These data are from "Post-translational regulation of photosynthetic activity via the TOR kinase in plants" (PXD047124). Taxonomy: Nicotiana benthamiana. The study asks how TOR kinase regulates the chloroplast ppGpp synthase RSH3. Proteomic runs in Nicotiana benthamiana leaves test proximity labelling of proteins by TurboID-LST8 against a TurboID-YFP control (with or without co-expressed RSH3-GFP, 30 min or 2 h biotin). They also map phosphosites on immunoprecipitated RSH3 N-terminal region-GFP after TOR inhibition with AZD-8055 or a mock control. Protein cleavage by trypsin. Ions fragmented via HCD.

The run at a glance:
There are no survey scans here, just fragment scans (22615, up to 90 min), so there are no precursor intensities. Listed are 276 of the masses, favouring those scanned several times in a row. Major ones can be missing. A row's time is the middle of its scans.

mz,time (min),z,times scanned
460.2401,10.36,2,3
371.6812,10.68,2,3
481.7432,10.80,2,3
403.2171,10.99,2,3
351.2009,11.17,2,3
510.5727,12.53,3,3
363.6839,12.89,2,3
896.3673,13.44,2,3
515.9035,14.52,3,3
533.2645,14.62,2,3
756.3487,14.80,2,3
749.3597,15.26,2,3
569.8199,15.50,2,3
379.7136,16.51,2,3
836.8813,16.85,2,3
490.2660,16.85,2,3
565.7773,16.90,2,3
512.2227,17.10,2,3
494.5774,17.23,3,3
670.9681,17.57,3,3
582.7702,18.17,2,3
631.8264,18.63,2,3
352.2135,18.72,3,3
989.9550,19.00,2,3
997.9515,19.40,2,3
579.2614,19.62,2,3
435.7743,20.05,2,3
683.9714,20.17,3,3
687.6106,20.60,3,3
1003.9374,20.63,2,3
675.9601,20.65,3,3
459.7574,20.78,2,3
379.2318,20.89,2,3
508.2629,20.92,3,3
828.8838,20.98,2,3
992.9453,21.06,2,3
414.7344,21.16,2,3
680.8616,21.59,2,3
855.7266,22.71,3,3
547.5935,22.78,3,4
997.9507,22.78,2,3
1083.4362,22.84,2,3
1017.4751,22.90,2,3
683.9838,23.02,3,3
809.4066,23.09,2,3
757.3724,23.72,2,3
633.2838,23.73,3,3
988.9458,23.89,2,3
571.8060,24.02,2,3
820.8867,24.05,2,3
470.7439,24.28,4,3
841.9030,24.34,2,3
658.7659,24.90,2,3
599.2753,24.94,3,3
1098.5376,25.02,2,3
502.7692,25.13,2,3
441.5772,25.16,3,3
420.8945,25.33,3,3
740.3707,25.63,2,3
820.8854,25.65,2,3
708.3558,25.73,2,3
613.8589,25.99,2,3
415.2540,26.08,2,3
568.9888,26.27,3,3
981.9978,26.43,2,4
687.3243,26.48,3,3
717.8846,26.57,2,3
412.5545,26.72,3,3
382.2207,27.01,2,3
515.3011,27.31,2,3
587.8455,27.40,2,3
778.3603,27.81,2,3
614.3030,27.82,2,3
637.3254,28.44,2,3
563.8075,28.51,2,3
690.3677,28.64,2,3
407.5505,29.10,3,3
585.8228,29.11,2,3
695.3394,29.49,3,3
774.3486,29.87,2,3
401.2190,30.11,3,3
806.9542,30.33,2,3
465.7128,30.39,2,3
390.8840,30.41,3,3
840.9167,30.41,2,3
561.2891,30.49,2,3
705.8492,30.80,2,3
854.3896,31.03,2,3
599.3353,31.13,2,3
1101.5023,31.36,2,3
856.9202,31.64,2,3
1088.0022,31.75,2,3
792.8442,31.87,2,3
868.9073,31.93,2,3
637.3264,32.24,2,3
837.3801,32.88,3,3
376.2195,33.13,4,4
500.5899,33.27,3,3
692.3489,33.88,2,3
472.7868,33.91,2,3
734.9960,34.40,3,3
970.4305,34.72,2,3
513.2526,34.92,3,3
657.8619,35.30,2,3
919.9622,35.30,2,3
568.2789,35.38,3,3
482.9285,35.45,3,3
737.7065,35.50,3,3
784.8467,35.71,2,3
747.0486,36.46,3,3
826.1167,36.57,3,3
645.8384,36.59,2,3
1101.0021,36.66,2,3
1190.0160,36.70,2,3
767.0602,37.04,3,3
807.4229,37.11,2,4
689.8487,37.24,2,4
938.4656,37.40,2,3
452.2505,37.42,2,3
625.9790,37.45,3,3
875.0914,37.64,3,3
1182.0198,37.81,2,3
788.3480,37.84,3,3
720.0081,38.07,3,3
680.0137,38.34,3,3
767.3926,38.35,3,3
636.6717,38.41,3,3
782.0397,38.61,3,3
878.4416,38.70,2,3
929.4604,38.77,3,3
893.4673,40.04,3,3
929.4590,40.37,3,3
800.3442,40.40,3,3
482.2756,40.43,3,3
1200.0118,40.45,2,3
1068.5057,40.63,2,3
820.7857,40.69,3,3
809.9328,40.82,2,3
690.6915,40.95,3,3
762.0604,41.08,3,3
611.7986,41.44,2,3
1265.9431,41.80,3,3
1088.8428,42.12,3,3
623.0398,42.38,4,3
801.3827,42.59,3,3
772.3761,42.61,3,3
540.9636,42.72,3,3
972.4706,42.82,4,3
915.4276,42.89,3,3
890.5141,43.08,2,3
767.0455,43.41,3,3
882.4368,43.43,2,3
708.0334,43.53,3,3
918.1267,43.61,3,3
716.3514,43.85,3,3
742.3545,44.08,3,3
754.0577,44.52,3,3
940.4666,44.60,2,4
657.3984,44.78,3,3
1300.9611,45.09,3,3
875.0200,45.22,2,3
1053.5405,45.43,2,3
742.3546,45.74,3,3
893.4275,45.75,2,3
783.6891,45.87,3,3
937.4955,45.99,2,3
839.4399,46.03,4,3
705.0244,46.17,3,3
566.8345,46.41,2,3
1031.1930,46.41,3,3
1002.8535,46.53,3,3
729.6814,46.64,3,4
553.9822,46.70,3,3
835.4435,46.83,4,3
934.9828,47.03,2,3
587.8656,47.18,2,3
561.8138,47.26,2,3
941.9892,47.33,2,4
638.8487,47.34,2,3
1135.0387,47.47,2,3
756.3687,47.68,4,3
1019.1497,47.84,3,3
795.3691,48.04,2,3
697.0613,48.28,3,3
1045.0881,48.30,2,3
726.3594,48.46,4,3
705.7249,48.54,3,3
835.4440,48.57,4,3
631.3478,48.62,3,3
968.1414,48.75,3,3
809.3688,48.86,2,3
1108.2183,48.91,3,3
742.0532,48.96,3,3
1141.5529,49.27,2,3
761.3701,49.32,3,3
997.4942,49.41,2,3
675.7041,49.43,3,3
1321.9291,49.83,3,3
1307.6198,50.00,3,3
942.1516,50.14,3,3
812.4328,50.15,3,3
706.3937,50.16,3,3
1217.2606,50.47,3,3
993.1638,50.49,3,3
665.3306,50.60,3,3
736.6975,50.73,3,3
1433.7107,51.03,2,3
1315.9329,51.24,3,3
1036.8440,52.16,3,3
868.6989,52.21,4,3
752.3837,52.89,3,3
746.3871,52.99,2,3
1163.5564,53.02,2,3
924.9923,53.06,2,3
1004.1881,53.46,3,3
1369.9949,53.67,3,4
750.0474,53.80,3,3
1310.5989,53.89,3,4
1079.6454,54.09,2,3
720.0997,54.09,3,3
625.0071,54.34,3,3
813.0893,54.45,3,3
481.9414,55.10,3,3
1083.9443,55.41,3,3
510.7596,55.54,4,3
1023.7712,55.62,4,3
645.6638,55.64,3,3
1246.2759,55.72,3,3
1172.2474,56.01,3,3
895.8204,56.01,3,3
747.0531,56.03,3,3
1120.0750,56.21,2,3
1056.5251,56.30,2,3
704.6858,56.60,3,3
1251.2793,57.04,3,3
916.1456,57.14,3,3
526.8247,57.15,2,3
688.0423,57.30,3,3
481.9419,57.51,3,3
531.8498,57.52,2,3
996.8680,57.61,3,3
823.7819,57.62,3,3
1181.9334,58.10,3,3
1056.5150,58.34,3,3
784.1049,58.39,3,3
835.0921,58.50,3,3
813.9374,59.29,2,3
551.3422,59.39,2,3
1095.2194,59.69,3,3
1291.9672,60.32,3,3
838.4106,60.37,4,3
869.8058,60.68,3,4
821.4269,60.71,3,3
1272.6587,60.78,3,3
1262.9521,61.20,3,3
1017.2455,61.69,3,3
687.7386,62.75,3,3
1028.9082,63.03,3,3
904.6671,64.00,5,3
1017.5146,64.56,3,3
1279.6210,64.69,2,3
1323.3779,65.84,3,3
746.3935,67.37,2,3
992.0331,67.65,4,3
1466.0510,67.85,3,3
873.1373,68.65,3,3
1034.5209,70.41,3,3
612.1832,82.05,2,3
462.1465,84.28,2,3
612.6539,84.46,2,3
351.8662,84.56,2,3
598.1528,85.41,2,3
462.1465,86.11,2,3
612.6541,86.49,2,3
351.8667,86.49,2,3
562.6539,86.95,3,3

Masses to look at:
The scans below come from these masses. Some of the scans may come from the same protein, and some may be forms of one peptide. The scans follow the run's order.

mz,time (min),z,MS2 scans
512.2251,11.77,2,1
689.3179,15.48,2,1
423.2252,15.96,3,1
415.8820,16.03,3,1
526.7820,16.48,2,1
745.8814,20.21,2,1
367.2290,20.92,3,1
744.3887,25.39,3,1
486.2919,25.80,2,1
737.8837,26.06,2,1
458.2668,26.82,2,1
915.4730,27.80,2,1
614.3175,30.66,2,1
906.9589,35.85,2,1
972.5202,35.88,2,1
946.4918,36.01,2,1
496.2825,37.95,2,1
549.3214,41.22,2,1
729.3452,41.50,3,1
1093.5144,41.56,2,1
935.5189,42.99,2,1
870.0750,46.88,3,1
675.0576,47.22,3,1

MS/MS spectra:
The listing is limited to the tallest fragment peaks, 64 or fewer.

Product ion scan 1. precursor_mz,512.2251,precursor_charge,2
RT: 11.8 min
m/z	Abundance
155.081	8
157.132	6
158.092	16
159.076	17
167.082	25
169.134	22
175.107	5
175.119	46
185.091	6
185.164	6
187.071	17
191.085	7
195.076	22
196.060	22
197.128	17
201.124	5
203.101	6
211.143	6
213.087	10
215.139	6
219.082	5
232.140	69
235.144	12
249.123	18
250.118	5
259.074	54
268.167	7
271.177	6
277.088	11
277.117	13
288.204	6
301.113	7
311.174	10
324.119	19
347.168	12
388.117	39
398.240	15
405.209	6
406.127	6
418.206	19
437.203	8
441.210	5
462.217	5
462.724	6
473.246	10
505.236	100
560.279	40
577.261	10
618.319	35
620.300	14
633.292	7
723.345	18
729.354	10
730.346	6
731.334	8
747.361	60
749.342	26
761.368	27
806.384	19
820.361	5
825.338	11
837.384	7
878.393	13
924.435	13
Peptide matches:
1) EM(ox)EISADGR 0.99
Assigned peaks:
158.09 → y1-NH3
159.08 → internal-SA
175.12 → y1
187.07 → internal-AD
201.12 → internal-IS
213.09 → b2-CH4SO
232.14 → y2
259.07 → b2-H2O
277.09 → b2
347.17 → y3
388.12 → b3-H2O
406.13 → b3
418.21 → y4
505.24 → y5
618.32 → y6
729.35 → y7-H2O
747.36 → y7

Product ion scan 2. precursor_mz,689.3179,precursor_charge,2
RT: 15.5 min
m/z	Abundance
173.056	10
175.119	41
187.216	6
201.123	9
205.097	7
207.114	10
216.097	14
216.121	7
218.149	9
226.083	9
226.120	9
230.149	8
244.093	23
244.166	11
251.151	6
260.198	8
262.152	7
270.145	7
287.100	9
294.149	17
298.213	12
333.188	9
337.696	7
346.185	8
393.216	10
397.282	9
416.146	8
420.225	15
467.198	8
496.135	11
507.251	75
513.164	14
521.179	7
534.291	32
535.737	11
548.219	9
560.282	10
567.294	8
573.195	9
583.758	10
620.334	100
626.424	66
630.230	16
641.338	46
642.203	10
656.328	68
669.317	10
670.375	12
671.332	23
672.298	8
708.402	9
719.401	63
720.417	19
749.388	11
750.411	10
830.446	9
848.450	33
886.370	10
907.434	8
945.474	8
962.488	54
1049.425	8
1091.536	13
Peptide matches:
1) GDNENEVISSASR 0.99
Assigned peaks:
173.06 → b2
175.12 → y1
201.12 → internal-IS
216.10 → internal-NE-CO
226.08 → internal-NE-H2O
244.09 → internal-NE
262.15 → y2
287.10 → b3
333.19 → y3
416.15 → b4
420.23 → y4
507.25 → y5
513.16 → b5-NH3
620.33 → y6
642.20 → b6-NH3
719.40 → y7
830.45 → y8-H2O
848.45 → y8
945.47 → y9-NH3
962.49 → y9
1091.54 → y10

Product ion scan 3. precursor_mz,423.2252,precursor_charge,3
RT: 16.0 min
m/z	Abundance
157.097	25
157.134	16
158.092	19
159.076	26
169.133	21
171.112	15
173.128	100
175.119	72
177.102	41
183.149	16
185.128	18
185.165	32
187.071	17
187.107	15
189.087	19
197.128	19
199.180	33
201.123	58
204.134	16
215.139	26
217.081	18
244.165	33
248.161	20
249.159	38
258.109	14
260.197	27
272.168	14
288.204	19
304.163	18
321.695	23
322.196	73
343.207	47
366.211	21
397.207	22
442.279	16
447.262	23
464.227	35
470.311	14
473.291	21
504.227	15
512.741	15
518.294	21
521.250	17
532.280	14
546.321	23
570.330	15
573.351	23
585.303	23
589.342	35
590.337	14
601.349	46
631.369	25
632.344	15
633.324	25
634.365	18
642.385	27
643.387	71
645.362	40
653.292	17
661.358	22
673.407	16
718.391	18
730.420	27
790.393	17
Peptide matches:
1) LLNHENAEVTK 0.90
Assigned peaks:
199.18 → a2
248.16 → y2
304.16 → b5^2
464.23 → y8^2
512.74 → y9-NH3^2
521.25 → y9^2
661.36 → y6
790.39 → y7

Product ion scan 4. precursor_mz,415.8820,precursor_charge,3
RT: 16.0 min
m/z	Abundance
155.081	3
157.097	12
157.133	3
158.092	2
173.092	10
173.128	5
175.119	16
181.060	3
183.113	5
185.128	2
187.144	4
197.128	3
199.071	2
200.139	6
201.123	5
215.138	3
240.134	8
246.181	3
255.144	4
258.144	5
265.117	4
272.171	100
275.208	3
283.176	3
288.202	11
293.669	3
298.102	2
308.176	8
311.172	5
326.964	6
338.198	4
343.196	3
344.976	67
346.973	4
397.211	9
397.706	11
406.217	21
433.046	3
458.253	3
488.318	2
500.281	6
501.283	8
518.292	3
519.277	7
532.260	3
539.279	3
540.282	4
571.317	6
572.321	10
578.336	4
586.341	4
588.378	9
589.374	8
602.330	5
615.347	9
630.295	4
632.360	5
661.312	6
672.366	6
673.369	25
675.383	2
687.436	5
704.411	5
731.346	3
Peptide matches:
1) EDAANLIDEKK 0.90
Assigned peaks:
275.21 → y2
298.10 → b3-H2O
308.18 → y5-NH3^2
501.28 → y9^2
519.28 → y4
615.35 → y5-NH3
632.36 → y5
Apparently also in the isolation window: GVTALDPR [z=2] - b2 157.10, y1 175.12, b3 258.14, y2 272.17, y4 500.28, y5 571.32, y6 672.37

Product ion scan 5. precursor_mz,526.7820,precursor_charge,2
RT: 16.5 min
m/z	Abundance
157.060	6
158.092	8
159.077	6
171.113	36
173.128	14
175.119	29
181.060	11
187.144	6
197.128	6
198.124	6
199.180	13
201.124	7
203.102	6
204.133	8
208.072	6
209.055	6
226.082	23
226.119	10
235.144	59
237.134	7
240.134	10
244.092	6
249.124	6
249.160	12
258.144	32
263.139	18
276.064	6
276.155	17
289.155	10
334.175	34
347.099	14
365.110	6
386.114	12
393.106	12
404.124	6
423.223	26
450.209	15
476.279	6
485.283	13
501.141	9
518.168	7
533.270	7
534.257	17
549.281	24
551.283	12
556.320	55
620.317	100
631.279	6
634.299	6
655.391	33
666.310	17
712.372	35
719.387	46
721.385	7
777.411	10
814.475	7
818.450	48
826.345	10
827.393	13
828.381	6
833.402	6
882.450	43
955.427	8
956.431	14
Peptide matches:
1) AVYVAVM(ox)QR 0.99
Assigned peaks:
158.09 → y1-NH3
171.11 → b2
175.12 → y1
334.18 → b3
450.21 → y3
485.28 → y4-CH4SO
549.28 → y4
556.32 → y5-CH4SO
620.32 → y5
655.39 → y6-CH4SO
719.39 → y6
818.45 → y7-CH4SO
882.45 → y7

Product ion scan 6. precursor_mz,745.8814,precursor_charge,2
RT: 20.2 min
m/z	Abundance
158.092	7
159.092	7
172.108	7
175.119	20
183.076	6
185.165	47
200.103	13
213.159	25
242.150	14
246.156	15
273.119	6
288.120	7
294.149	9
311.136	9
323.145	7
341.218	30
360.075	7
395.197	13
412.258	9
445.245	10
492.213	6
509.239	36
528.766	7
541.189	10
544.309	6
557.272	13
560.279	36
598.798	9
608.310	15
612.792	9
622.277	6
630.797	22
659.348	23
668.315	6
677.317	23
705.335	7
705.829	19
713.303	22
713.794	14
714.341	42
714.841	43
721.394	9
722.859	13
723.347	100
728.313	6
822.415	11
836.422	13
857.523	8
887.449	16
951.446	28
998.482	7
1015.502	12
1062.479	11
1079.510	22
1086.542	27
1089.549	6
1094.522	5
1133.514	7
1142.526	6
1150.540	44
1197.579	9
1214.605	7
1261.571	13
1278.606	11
Peptide matches:
1) VLQAQDDLVNTM(ox)K 0.99
Assigned peaks:
185.17 → a2
213.16 → b2
294.15 → y2
341.22 → b3
395.20 → y3
412.26 → b4
445.25 → y4-CH4SO
492.21 → y4-NH3
509.24 → y4
544.31 → y5-CH4SO
608.31 → y5
630.80 → y11-H2O^2
721.39 → y6
836.42 → y7
887.45 → y8-CH4SO
951.45 → y8
1015.50 → y9-CH4SO
1062.48 → y9-NH3
1079.51 → y9
1086.54 → y10-CH4SO
1133.51 → y10-NH3
1150.54 → y10
1214.61 → y11-CH4SO
1261.57 → y11-NH3
1278.61 → y11

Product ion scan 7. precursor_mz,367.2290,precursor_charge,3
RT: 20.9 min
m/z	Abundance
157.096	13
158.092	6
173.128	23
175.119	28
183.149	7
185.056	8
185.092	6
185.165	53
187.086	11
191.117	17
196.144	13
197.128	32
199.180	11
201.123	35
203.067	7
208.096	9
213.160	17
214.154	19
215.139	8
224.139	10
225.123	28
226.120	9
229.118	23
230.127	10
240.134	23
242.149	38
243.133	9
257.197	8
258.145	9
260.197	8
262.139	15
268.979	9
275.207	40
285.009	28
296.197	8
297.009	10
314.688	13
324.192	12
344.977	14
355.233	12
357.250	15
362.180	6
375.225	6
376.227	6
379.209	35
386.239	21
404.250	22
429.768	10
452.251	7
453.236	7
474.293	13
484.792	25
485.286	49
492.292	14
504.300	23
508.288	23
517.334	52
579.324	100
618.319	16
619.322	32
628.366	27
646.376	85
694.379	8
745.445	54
Peptide matches:
1) LQLVELEKK 0.99
Assigned peaks:
214.15 → a2
224.14 → b2-H2O
225.12 → b2-NH3
242.15 → b2
257.20 → y2-H2O
275.21 → y2
314.69 → y5-H2O^2
355.23 → b3
386.24 → y3-H2O
404.25 → y3
429.77 → y7^2
484.79 → y8-H2O^2
485.29 → y8-NH3^2
517.33 → y4
628.37 → y5-H2O
646.38 → y5
745.45 → y6

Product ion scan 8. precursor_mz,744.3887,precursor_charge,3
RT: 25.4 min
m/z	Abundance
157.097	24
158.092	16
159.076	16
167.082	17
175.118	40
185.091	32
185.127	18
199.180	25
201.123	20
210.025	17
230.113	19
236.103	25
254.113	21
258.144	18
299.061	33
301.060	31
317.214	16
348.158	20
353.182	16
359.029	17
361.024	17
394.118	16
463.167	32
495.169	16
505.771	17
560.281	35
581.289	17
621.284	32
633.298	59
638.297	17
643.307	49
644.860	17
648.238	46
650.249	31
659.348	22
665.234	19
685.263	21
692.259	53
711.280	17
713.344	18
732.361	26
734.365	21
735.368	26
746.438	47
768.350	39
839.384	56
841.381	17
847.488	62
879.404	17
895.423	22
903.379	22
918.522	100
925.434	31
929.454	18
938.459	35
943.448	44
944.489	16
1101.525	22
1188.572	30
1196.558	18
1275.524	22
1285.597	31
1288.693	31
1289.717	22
Peptide matches:
1) IAQGTQNTEPSSVATSQIASIK 0.90
Assigned peaks:
185.13 → b2
201.12 → y4-NH3^2
258.14 → internal-SVA
353.18 → b4-NH3
644.86 → y13^2
713.34 → b7
746.44 → y7
847.49 → y8
918.52 → y9
925.43 → b9-H2O
943.45 → b9
1196.56 → b12-H2O
1288.69 → y13

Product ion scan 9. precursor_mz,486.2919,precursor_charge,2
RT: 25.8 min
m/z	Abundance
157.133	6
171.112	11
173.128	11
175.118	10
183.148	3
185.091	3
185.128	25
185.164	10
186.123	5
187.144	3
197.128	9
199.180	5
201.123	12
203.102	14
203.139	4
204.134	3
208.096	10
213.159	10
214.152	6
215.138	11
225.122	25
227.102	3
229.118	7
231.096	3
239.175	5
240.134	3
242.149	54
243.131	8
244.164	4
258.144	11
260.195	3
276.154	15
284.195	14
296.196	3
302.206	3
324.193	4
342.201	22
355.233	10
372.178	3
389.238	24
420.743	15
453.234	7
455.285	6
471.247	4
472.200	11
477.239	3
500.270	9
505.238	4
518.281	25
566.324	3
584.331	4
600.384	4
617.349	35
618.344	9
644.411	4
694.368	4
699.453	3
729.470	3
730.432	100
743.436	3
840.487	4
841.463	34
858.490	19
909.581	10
Against scan 7, the neutral mass is about 128.10 Da lighter. Recurring here: scan 7's b2 and b3. Shifted by that mass: that scan's y3 to 276.15 (y2 here), y4 to 389.24 (y3 here), y5 to 518.28 (y4 here), y6 to 617.35 (y5 here).
Peptide matches:
1) LQLVELEK 0.99
Assigned peaks:
185.16 → internal-LV-CO
201.12 → internal-VE-CO
213.16 → internal-LV
214.15 → a2
215.14 → internal-EL-CO
225.12 → b2-NH3
229.12 → internal-VE
242.15 → b2
243.13 → internal-EL
258.14 → y2-H2O
276.15 → y2
324.19 → internal-LVE-H2O
342.20 → internal-LVE
355.23 → b3
389.24 → y3
420.74 → y7-H2O^2
455.29 → internal-LVEL
471.25 → internal-VELE
500.27 → y4-H2O
518.28 → y4
617.35 → y5
730.43 → y6
840.49 → y7-H2O
841.46 → y7-NH3
858.49 → y7

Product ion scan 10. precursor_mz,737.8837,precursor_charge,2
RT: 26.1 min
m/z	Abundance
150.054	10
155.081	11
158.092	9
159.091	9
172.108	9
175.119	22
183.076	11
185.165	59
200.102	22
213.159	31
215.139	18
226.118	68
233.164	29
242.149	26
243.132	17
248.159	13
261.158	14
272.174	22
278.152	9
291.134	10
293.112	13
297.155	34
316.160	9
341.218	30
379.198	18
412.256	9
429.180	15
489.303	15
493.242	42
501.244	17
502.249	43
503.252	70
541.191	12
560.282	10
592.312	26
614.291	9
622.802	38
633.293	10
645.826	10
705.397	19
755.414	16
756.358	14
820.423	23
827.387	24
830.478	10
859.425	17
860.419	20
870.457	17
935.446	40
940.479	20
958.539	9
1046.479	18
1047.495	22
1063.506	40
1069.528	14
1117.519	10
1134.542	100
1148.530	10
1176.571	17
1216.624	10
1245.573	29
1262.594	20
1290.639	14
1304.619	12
Relative to scan 6, the neutral mass is about 16.00 Da lighter. Shared peaks include scan 6's b2, b3 and b4. Moved by the same mass: that scan's y2 to 278.15, y3 to 379.20, y4 to 493.24, y5 to 592.31, y6 to 705.40.
Peptide matches:
1) VLQAQDDLVNTMK 0.99
Assigned peaks:
172.11 → internal-QA-CO
185.17 → a2
200.10 → internal-QA
213.16 → b2
242.15 → internal-LQ
278.15 → y2
341.22 → b3
379.20 → y3
412.26 → b4
493.24 → y4
592.31 → y5
622.80 → y11-H2O^2
705.40 → y6
820.42 → y7
935.45 → y8
1046.48 → y9-NH3
1063.51 → y9
1117.52 → y10-NH3
1134.54 → y10
1245.57 → y11-NH3
1262.59 → y11

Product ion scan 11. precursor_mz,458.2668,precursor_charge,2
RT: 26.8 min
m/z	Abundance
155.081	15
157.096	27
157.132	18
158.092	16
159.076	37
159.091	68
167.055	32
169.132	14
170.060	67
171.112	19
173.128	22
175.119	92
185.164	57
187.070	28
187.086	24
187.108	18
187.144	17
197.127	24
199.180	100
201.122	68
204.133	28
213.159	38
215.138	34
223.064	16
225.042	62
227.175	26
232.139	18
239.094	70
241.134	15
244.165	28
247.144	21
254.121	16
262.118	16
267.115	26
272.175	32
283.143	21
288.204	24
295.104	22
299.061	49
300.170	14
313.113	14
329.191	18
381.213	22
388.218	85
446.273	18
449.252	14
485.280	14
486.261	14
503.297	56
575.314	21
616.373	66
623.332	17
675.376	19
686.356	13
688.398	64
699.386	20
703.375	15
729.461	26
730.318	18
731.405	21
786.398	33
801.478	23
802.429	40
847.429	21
Peptide matches:
1) DALLQSLR 0.95
Assigned peaks:
158.09 → y1-NH3
159.08 → a2
175.12 → y1
187.07 → b2
288.20 → y2
485.28 → y4-H2O
486.26 → y4-NH3
503.30 → y4
616.37 → y5
729.46 → y6

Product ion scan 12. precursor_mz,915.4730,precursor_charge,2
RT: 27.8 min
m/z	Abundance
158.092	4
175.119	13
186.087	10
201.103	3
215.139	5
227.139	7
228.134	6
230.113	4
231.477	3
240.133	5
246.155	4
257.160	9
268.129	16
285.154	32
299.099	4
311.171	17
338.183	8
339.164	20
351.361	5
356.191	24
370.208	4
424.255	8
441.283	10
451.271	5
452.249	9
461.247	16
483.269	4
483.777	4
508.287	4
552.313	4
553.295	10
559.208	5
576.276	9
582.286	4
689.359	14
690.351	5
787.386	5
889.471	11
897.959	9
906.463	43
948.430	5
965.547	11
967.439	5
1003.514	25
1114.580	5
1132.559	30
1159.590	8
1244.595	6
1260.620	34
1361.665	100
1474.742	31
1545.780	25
Peptide matches:
1) QGVAITQENSLLDNTAR 0.99
Assigned peaks:
158.09 → a2
175.12 → y1
186.09 → b2
215.14 → internal-IT
228.13 → internal-GVA
230.11 → internal-TQ
246.16 → y2
257.16 → a3
268.13 → b3-NH3
285.15 → b3
338.18 → b4-H2O
339.16 → b4-NH3
356.19 → b4
451.27 → b5-H2O
452.25 → b5-NH3
461.25 → y4
552.31 → b6-H2O
553.30 → b6-NH3
576.28 → y5
689.36 → y6
889.47 → y8
906.46 → parent-H2O^2
1003.51 → y9
1132.56 → y10
1260.62 → y11
1361.67 → y12
1474.74 → y13
1545.78 → y14

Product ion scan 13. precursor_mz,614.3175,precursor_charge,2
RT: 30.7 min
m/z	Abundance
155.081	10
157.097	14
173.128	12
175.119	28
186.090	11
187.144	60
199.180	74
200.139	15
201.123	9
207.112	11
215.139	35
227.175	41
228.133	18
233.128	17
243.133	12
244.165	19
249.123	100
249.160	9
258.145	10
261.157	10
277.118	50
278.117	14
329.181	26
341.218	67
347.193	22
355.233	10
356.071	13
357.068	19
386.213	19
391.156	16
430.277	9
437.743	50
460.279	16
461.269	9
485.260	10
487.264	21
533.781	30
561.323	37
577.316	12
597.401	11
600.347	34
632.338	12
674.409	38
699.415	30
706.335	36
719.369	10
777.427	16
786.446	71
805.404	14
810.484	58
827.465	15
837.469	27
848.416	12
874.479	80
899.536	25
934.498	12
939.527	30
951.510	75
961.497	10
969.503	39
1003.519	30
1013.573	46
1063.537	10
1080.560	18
Peptide matches:
1) FENYLTLAEK 0.99
Assigned peaks:
249.12 → a2
258.15 → y2-H2O
277.12 → b2
329.18 → y3-H2O
347.19 → y3
391.16 → b3
460.28 → y4
561.32 → y5
674.41 → y6
837.47 → y7
934.50 → y8-NH3
951.51 → y8
1063.54 → y9-NH3
1080.56 → y9

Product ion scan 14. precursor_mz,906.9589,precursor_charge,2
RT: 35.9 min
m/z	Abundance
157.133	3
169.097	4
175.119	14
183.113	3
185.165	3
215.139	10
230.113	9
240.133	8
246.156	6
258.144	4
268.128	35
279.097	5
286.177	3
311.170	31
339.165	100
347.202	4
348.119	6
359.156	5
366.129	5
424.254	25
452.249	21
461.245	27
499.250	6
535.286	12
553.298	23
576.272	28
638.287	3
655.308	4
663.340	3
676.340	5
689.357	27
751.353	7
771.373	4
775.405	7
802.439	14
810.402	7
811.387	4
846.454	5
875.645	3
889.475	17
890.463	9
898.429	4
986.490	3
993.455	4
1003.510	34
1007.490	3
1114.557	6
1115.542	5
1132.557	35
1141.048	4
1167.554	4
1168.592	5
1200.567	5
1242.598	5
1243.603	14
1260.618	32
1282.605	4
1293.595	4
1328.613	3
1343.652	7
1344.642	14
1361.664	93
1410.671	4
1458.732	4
Relative to scan 12, this peptide measures about 17.03 Da lighter. The peaks in common include that scan's y4, y5, y6, y8, y9, y10, y11 and y12. Shifted by that mass: that scan's b3 to 268.13, b4 to 339.17.
Peptide matches:
1) (pyro)-QGVAITQENSLLDNTAR 0.99
Assigned peaks:
175.12 → y1
215.14 → internal-IT
230.11 → internal-TQ
240.13 → a3
246.16 → y2
268.13 → b3
286.18 → internal-AIT
311.17 → a4
339.17 → b4
347.20 → y3
359.16 → internal-TQE
424.25 → a5
452.25 → b5
461.25 → y4
535.29 → b6-H2O
553.30 → b6
576.27 → y5
663.34 → b7-H2O
689.36 → y6
802.44 → y7
810.40 → b8
889.48 → y8
986.49 → y9-NH3
993.46 → b10-H2O
1003.51 → y9
1132.56 → y10
1242.60 → y11-H2O
1260.62 → y11
1343.65 → y12-H2O
1344.64 → y12-NH3
1361.66 → y12

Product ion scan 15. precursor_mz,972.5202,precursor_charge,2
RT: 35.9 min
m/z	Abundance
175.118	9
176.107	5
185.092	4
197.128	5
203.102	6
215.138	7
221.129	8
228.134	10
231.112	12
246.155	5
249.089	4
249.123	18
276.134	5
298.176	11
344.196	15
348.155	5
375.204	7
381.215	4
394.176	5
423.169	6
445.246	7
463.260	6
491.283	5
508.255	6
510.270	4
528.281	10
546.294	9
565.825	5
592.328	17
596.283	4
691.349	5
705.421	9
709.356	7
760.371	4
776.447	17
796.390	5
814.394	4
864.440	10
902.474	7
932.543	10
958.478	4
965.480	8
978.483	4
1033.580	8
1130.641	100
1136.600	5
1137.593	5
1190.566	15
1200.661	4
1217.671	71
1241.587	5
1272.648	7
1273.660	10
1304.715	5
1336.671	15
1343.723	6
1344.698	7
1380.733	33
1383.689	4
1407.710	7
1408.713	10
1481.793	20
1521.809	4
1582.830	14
Peptide matches:
1) FTITTYSPTGVAITSSGLK 0.99
Assigned peaks:
185.09 → internal-SP
197.13 → internal-TI-H2O
203.10 → internal-TT
215.14 → internal-TI
221.13 → a2
231.11 → b2-H2O
249.12 → b2
344.20 → b3-H2O
348.16 → internal-YSP
445.25 → b4-H2O
463.26 → b4
491.28 → y5
546.29 → b5-H2O
565.83 → y12^2
592.33 → y6
705.42 → y7
709.36 → b6-H2O
776.45 → y8
796.39 → b7-H2O
814.39 → b7
932.54 → y10
1033.58 → y11
1130.64 → y12
1200.66 → y13-NH3
1217.67 → y13
1380.73 → y14
1481.79 → y15
1582.83 → y16
Apparently also in the isolation window: LNFYSQPDGPLTGDGSFK [z=2] - b2 228.13, b3 375.20, y3 381.22, y10 978.48, y12 1190.57

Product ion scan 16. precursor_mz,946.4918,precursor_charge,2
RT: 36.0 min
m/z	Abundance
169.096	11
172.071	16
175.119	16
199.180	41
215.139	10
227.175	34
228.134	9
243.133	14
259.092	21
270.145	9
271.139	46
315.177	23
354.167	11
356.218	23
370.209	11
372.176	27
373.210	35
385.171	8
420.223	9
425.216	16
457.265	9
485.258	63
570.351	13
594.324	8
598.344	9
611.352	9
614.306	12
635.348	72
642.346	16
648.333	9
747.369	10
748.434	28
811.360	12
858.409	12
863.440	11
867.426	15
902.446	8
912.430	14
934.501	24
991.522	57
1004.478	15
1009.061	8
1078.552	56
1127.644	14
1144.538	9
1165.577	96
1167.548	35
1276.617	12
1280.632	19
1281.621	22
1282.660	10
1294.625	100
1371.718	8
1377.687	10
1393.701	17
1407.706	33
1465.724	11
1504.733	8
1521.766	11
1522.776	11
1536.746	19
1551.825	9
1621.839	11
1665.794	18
Peptide matches:
1) LIEEIESSGGELPLSYR 0.90
Assigned peaks:
175.12 → y1
199.18 → a2
215.14 → internal-IE-CO
227.18 → b2
243.13 → internal-IE
259.09 → internal-EE
354.17 → internal-IEE-H2O
356.22 → b3
372.18 → internal-IEE
425.22 → y3
457.27 → a4
485.26 → b4
570.35 → a5
598.34 → b5
635.35 → y5
748.43 → y6
934.50 → y8
991.52 → y9
1078.55 → y10
1144.54 → b11
1165.58 → y11
1276.62 → y12-H2O
1294.63 → y12
1407.71 → y13
1536.75 → y14
1665.79 → y15

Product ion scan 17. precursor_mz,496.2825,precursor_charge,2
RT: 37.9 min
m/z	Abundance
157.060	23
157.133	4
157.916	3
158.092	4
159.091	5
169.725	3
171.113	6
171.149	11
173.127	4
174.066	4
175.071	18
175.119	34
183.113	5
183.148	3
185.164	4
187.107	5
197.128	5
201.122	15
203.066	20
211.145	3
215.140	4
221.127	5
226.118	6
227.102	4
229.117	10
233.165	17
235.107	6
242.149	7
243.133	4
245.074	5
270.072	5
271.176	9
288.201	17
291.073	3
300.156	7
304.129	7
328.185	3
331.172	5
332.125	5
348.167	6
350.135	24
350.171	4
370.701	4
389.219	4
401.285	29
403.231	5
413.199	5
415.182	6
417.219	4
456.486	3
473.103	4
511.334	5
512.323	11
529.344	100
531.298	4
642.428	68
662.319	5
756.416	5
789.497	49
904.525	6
Peptide matches:
1) SDFLQLLR 0.99
Assigned peaks:
158.09 → y1-NH3
175.07 → a2
175.12 → y1
203.07 → b2
242.15 → internal-LQ
271.18 → y2-NH3
288.20 → y2
332.13 → b3-H2O
350.14 → b3
389.22 → internal-FLQ
401.29 → y3
511.33 → y4-H2O
512.32 → y4-NH3
529.34 → y4
642.43 → y5
789.50 → y6
904.53 → y7

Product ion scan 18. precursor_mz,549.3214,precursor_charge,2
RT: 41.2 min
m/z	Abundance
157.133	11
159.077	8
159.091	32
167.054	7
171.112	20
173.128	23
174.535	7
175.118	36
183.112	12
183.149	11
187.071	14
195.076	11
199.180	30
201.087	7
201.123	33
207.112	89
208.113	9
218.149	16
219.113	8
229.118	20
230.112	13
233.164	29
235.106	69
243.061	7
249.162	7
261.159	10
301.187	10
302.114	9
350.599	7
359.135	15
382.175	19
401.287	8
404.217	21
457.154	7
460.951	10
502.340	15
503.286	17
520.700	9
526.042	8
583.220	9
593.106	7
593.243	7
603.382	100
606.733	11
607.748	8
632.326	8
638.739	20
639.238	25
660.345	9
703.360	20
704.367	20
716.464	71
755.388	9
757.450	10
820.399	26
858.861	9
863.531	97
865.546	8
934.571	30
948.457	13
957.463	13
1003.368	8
Peptide matches:
1) YAFLTTLLR 0.99
Assigned peaks:
175.12 → y1
207.11 → a2
219.11 → internal-AF
233.16 → internal-FL-CO
235.11 → b2
261.16 → internal-FL
382.18 → b3
401.29 → y3
502.34 → y4
603.38 → y5
716.46 → y6
863.53 → y7
934.57 → y8

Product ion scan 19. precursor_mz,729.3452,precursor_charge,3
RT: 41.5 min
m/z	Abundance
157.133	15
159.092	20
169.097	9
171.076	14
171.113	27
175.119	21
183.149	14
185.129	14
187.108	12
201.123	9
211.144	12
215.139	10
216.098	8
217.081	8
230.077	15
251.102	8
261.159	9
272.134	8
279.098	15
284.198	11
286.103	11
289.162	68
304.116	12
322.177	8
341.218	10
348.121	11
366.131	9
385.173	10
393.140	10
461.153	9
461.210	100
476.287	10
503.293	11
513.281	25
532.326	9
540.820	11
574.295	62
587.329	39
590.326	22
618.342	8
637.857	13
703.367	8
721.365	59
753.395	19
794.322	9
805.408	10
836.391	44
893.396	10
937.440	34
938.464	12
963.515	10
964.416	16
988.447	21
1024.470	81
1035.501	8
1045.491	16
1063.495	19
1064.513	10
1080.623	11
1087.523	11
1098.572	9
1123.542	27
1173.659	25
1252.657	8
Peptide matches:
1) GILGYTEDDVVSTDFIGDNR 0.99
Assigned peaks:
169.10 → internal-VS-H2O
171.11 → b2
175.12 → y1
187.11 → internal-VS
217.08 → internal-TD
230.08 → internal-DN
261.16 → internal-FI
272.13 → y2-NH3
284.20 → b3
286.10 → internal-STD-H2O
289.16 → y2
304.12 → internal-STD
341.22 → b4
461.15 → internal-TEDD
461.21 → y4
574.30 → y5
721.37 → y6
836.39 → y7
937.44 → y8
1024.47 → y9
1035.50 → a10
1045.49 → b10-H2O
1063.50 → b10
1123.54 → y10

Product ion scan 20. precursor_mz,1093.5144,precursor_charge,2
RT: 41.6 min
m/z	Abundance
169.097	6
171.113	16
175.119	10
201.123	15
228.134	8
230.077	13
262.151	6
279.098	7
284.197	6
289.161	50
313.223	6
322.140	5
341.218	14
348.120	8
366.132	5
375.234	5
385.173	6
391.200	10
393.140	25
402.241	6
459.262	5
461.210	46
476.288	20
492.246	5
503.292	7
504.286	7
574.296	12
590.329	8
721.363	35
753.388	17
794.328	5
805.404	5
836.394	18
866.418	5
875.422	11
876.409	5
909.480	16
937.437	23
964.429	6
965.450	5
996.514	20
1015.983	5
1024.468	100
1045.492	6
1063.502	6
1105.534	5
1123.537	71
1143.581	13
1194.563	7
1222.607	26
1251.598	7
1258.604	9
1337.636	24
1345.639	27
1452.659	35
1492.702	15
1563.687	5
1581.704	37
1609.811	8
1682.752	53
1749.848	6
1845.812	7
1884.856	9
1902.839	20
The same neutral mass as scan 19, in a different charge state and at about the same time. The peaks in common include scan 19's y2, y4, y5, y6, y7, y8, y9 and y10.
Peptide matches:
1) GILGYTEDDVVSTDFIGDNR 0.99
Assigned peaks:
171.11 → b2
175.12 → y1
230.08 → internal-DN
284.20 → b3
289.16 → y2
313.22 → a4
322.14 → internal-GYT
341.22 → b4
461.21 → y4
476.29 → a5
504.29 → b5
574.30 → y5
721.36 → y6
836.39 → y7
937.44 → y8
964.43 → b9
1024.47 → y9
1045.49 → b10-H2O
1063.50 → b10
1105.53 → y10-H2O
1123.54 → y10
1222.61 → y11
1337.64 → y12
1452.66 → y13
1563.69 → y14-H2O
1581.70 → y14
1682.75 → y15
1845.81 → y16
1902.84 → y17

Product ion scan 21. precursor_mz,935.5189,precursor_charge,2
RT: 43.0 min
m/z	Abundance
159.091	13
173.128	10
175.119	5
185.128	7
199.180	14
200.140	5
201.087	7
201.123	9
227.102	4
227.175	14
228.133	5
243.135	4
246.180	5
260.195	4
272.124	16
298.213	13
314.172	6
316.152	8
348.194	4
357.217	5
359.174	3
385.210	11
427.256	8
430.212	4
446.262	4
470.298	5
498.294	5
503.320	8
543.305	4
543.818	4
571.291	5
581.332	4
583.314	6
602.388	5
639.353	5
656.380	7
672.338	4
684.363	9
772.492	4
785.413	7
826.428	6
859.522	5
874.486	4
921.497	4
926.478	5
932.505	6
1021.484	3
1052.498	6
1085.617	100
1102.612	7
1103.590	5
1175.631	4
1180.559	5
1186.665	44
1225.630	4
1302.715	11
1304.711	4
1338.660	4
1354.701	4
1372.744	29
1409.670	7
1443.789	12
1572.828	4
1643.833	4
Peptide matches:
1) LLAEAWTPESGLVTAALK 0.99
Assigned peaks:
159.09 → imm W
173.13 → internal-VT-CO
185.13 → internal-LA
199.18 → a2
201.09 → internal-AE
201.12 → internal-VT
227.10 → internal-PE
227.18 → b2
260.20 → y2
272.12 → internal-AEA
298.21 → b3
314.17 → internal-LAE
359.17 → internal-AWT
385.21 → internal-LAEA
427.26 → b4
470.30 → a5
498.29 → b5
503.32 → y5
543.31 → y11^2
602.39 → y6
656.38 → a6
684.36 → b6
772.49 → y8
785.41 → b7
859.52 → y9
1085.62 → y11
1186.67 → y12
1372.74 → y13
1443.79 → y14
1572.83 → y15
1643.83 → y16

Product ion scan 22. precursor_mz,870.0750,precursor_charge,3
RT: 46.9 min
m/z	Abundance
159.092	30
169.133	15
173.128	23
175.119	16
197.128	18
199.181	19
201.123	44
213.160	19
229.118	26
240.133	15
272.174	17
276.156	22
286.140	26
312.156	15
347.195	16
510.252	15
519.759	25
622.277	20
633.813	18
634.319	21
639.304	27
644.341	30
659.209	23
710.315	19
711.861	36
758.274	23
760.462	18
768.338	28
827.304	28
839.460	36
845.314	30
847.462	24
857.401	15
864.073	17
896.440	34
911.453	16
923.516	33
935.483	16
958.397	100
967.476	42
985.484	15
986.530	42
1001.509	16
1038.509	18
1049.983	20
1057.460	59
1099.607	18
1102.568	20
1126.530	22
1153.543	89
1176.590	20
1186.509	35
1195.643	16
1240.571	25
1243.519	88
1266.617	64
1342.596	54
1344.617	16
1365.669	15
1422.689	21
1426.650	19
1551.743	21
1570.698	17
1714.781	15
Peptide matches:
1) C(pyrocam)REDDVSLVEGVLDAAKEEYAEK 0.70
Assigned peaks:
173.13 → internal-SL-CO
201.12 → internal-SL
213.16 → internal-LV
229.12 → internal-VE
276.16 → y2
286.14 → internal-VEG
347.20 → y3
510.25 → y4
519.76 → y9^2
622.28 → b11^2
633.81 → y11^2
634.32 → y11^2 isotope
639.30 → y5
659.21 → b5
711.86 → y13^2
758.27 → b6
768.34 → y6
827.30 → b7-H2O
845.31 → b7
864.07 → parent-H2O^3
896.44 → y7
958.40 → b8
967.48 → y8
1038.51 → y9
1049.98 → b19^2
1057.46 → b9
1153.54 → y10
1186.51 → b10
1243.52 → b11
1266.62 → y11
1342.60 → b12
1365.67 → y12
1422.69 → y13
1551.74 → y14
1570.70 → b14

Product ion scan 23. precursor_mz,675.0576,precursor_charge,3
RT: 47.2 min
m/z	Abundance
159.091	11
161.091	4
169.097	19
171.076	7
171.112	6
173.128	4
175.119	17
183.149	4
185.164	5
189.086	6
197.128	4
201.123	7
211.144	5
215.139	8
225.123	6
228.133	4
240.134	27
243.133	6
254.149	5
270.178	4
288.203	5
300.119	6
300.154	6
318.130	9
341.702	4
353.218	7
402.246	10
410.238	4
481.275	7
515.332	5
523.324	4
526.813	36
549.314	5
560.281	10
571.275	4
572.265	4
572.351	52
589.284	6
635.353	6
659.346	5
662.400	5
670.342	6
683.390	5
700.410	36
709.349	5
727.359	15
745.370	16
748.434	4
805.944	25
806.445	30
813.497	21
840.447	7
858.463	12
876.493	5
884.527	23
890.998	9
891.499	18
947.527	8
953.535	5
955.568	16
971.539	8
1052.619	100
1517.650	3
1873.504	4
Peptide matches:
1) TSELSAVGLLPAALQGINIR 0.99
Assigned peaks:
161.09 → a2
169.10 → internal-PA
171.08 → b2-H2O
171.11 → internal-AV
173.13 → internal-LS-CO
175.12 → y1
183.15 → internal-LP-CO
189.09 → b2
201.12 → internal-LS
211.14 → internal-LP
215.14 → internal-EL-CO
225.12 → internal-EL-H2O
228.13 → internal-IN
240.13 → internal-PAA
243.13 → internal-EL
288.20 → y2
300.12 → b3-H2O
318.13 → b3
353.22 → internal-LPAA
402.25 → y3
481.28 → internal-PAALQ
515.33 → y4
526.81 → y10^2
571.28 → b6-H2O
572.35 → y5
589.28 → b6
670.34 → b7-H2O
683.39 → y6-NH3
700.41 → y6
727.36 → b8-H2O
745.37 → b8
813.50 → y7
840.45 → b9-H2O
858.46 → b9
884.53 → y8
953.54 → b10-H2O
955.57 → y9
971.54 → b10
1052.62 → y10

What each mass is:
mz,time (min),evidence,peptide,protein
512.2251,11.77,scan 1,EM(ox)EISADGR,"Long chain acyl-CoA synthetase 9, chloroplastic-like (A0A1S4AN21)"
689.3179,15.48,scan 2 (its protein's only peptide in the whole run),GDNENEVISSASR,Probable WRKY transcription factor 26 isoform X1 (A0A1U7Y0Z9) (rests on one peptide)
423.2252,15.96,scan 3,LLNHENAEVTK,V-type proton ATPase subunit H (A0A1U7XNY3)
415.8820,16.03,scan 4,EDAANLIDEKK,PDI2
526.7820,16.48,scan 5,AVYVAVM(ox)QR,Aminopeptidase (A0A1U7YUA0)
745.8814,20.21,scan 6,VLQAQDDLVNTM(ox)K,a variant or close relative of V-type proton ATPase subunit E-like (A0A1U7WHK4)
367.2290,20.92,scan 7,LQLVELEKK,V-type proton ATPase subunit E-like (A0A1U7WHK4)
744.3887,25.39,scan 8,IAQGTQNTEPSSVATSQIASIK,Brefeldin A-inhibited guanine nucleotide-exchange protein 5 (A0A1U7YAZ8)
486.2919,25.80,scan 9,LQLVELEK,V-type proton ATPase subunit E-like (A0A1U7WHK4)
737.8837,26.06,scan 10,VLQAQDDLVNTMK,a variant or close relative of V-type proton ATPase subunit E-like (A0A1U7WHK4)
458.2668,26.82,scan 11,DALLQSLR,Brefeldin A-inhibited guanine nucleotide-exchange protein 5 (A0A1U7YAZ8)
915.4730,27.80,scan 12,QGVAITQENSLLDNTAR,Glucose-6-phosphate isomerase (A0A1U7W784)
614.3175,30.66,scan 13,FENYLTLAEK,PDI2
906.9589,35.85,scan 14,(pyro)-QGVAITQENSLLDNTAR,Glucose-6-phosphate isomerase (A0A1U7W784)
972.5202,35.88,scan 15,FTITTYSPTGVAITSSGLK,a variant or close relative of Voltage-dependent anion-selective channel protein (A0A1U7YI13)
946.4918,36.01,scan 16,LIEEIESSGGELPLSYR,UDP-glucose:glycoprotein glucosyltransferase isoform X1 (A0A1U7WZG3)
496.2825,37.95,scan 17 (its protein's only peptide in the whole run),SDFLQLLR,Uncharacterized protein LOC104209961 (A0A1U7V5N5) (rests on one peptide)
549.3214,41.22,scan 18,YAFLTTLLR,Brefeldin A-inhibited guanine nucleotide-exchange protein 5 (A0A1U7YAZ8)
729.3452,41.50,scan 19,GILGYTEDDVVSTDFIGDNR,Glyceraldehyde-3-phosphate dehydrogenase (A0A1U7XQW1)
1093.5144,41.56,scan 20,GILGYTEDDVVSTDFIGDNR,Glyceraldehyde-3-phosphate dehydrogenase (A0A1U7XQW1)
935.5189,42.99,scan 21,LLAEAWTPESGLVTAALK,"Long chain acyl-CoA synthetase 9, chloroplastic-like (A0A1S4AN21)"
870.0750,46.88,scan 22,C(pyrocam)REDDVSLVEGVLDAAKEEYAEK (uncertain),"V-type proton ATPase subunit E-like (A0A1U7WHK4), if the peptide is right"
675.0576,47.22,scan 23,TSELSAVGLLPAALQGINIR,Glucose-6-phosphate isomerase (A0A1U7W784)

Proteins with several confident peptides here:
- Scans 1 and 21: 2 peptides of Long chain acyl-CoA synthetase 9, chloroplastic-like (LOC107799429, A0A1S4AN21, Nicotiana tabacum). These scans cover residues 86-94 and 658-675 of its 695 residues.
- Scans 4 and 13: 2 peptides of Protein disulfide-isomerase (PDI2, A0A9E7VCB0, Nicotiana benthamiana). These scans cover residues 150-160 and 175-184 of its 496 residues.
- Scans 6, 7, 9 and 10: 3 peptides of V-type proton ATPase subunit E-like (LOC104228646, A0A1U7WHK4, Nicotiana sylvestris) or of its close relatives. Scan 22 may belong here too.
- Scans 8, 11 and 18: 3 peptides of Brefeldin A-inhibited guanine nucleotide-exchange protein 5 (LOC104246226, A0A1U7YAZ8, Nicotiana sylvestris). These scans cover residues 514-535, 907-915 and 984-991 of its 1575 residues.
- Scans 12, 14 and 23: 2 peptides of Glucose-6-phosphate isomerase (LOC104220853, A0A1U7W784, Nicotiana sylvestris). These scans cover residues 277-293 and 311-330 of its 615 residues.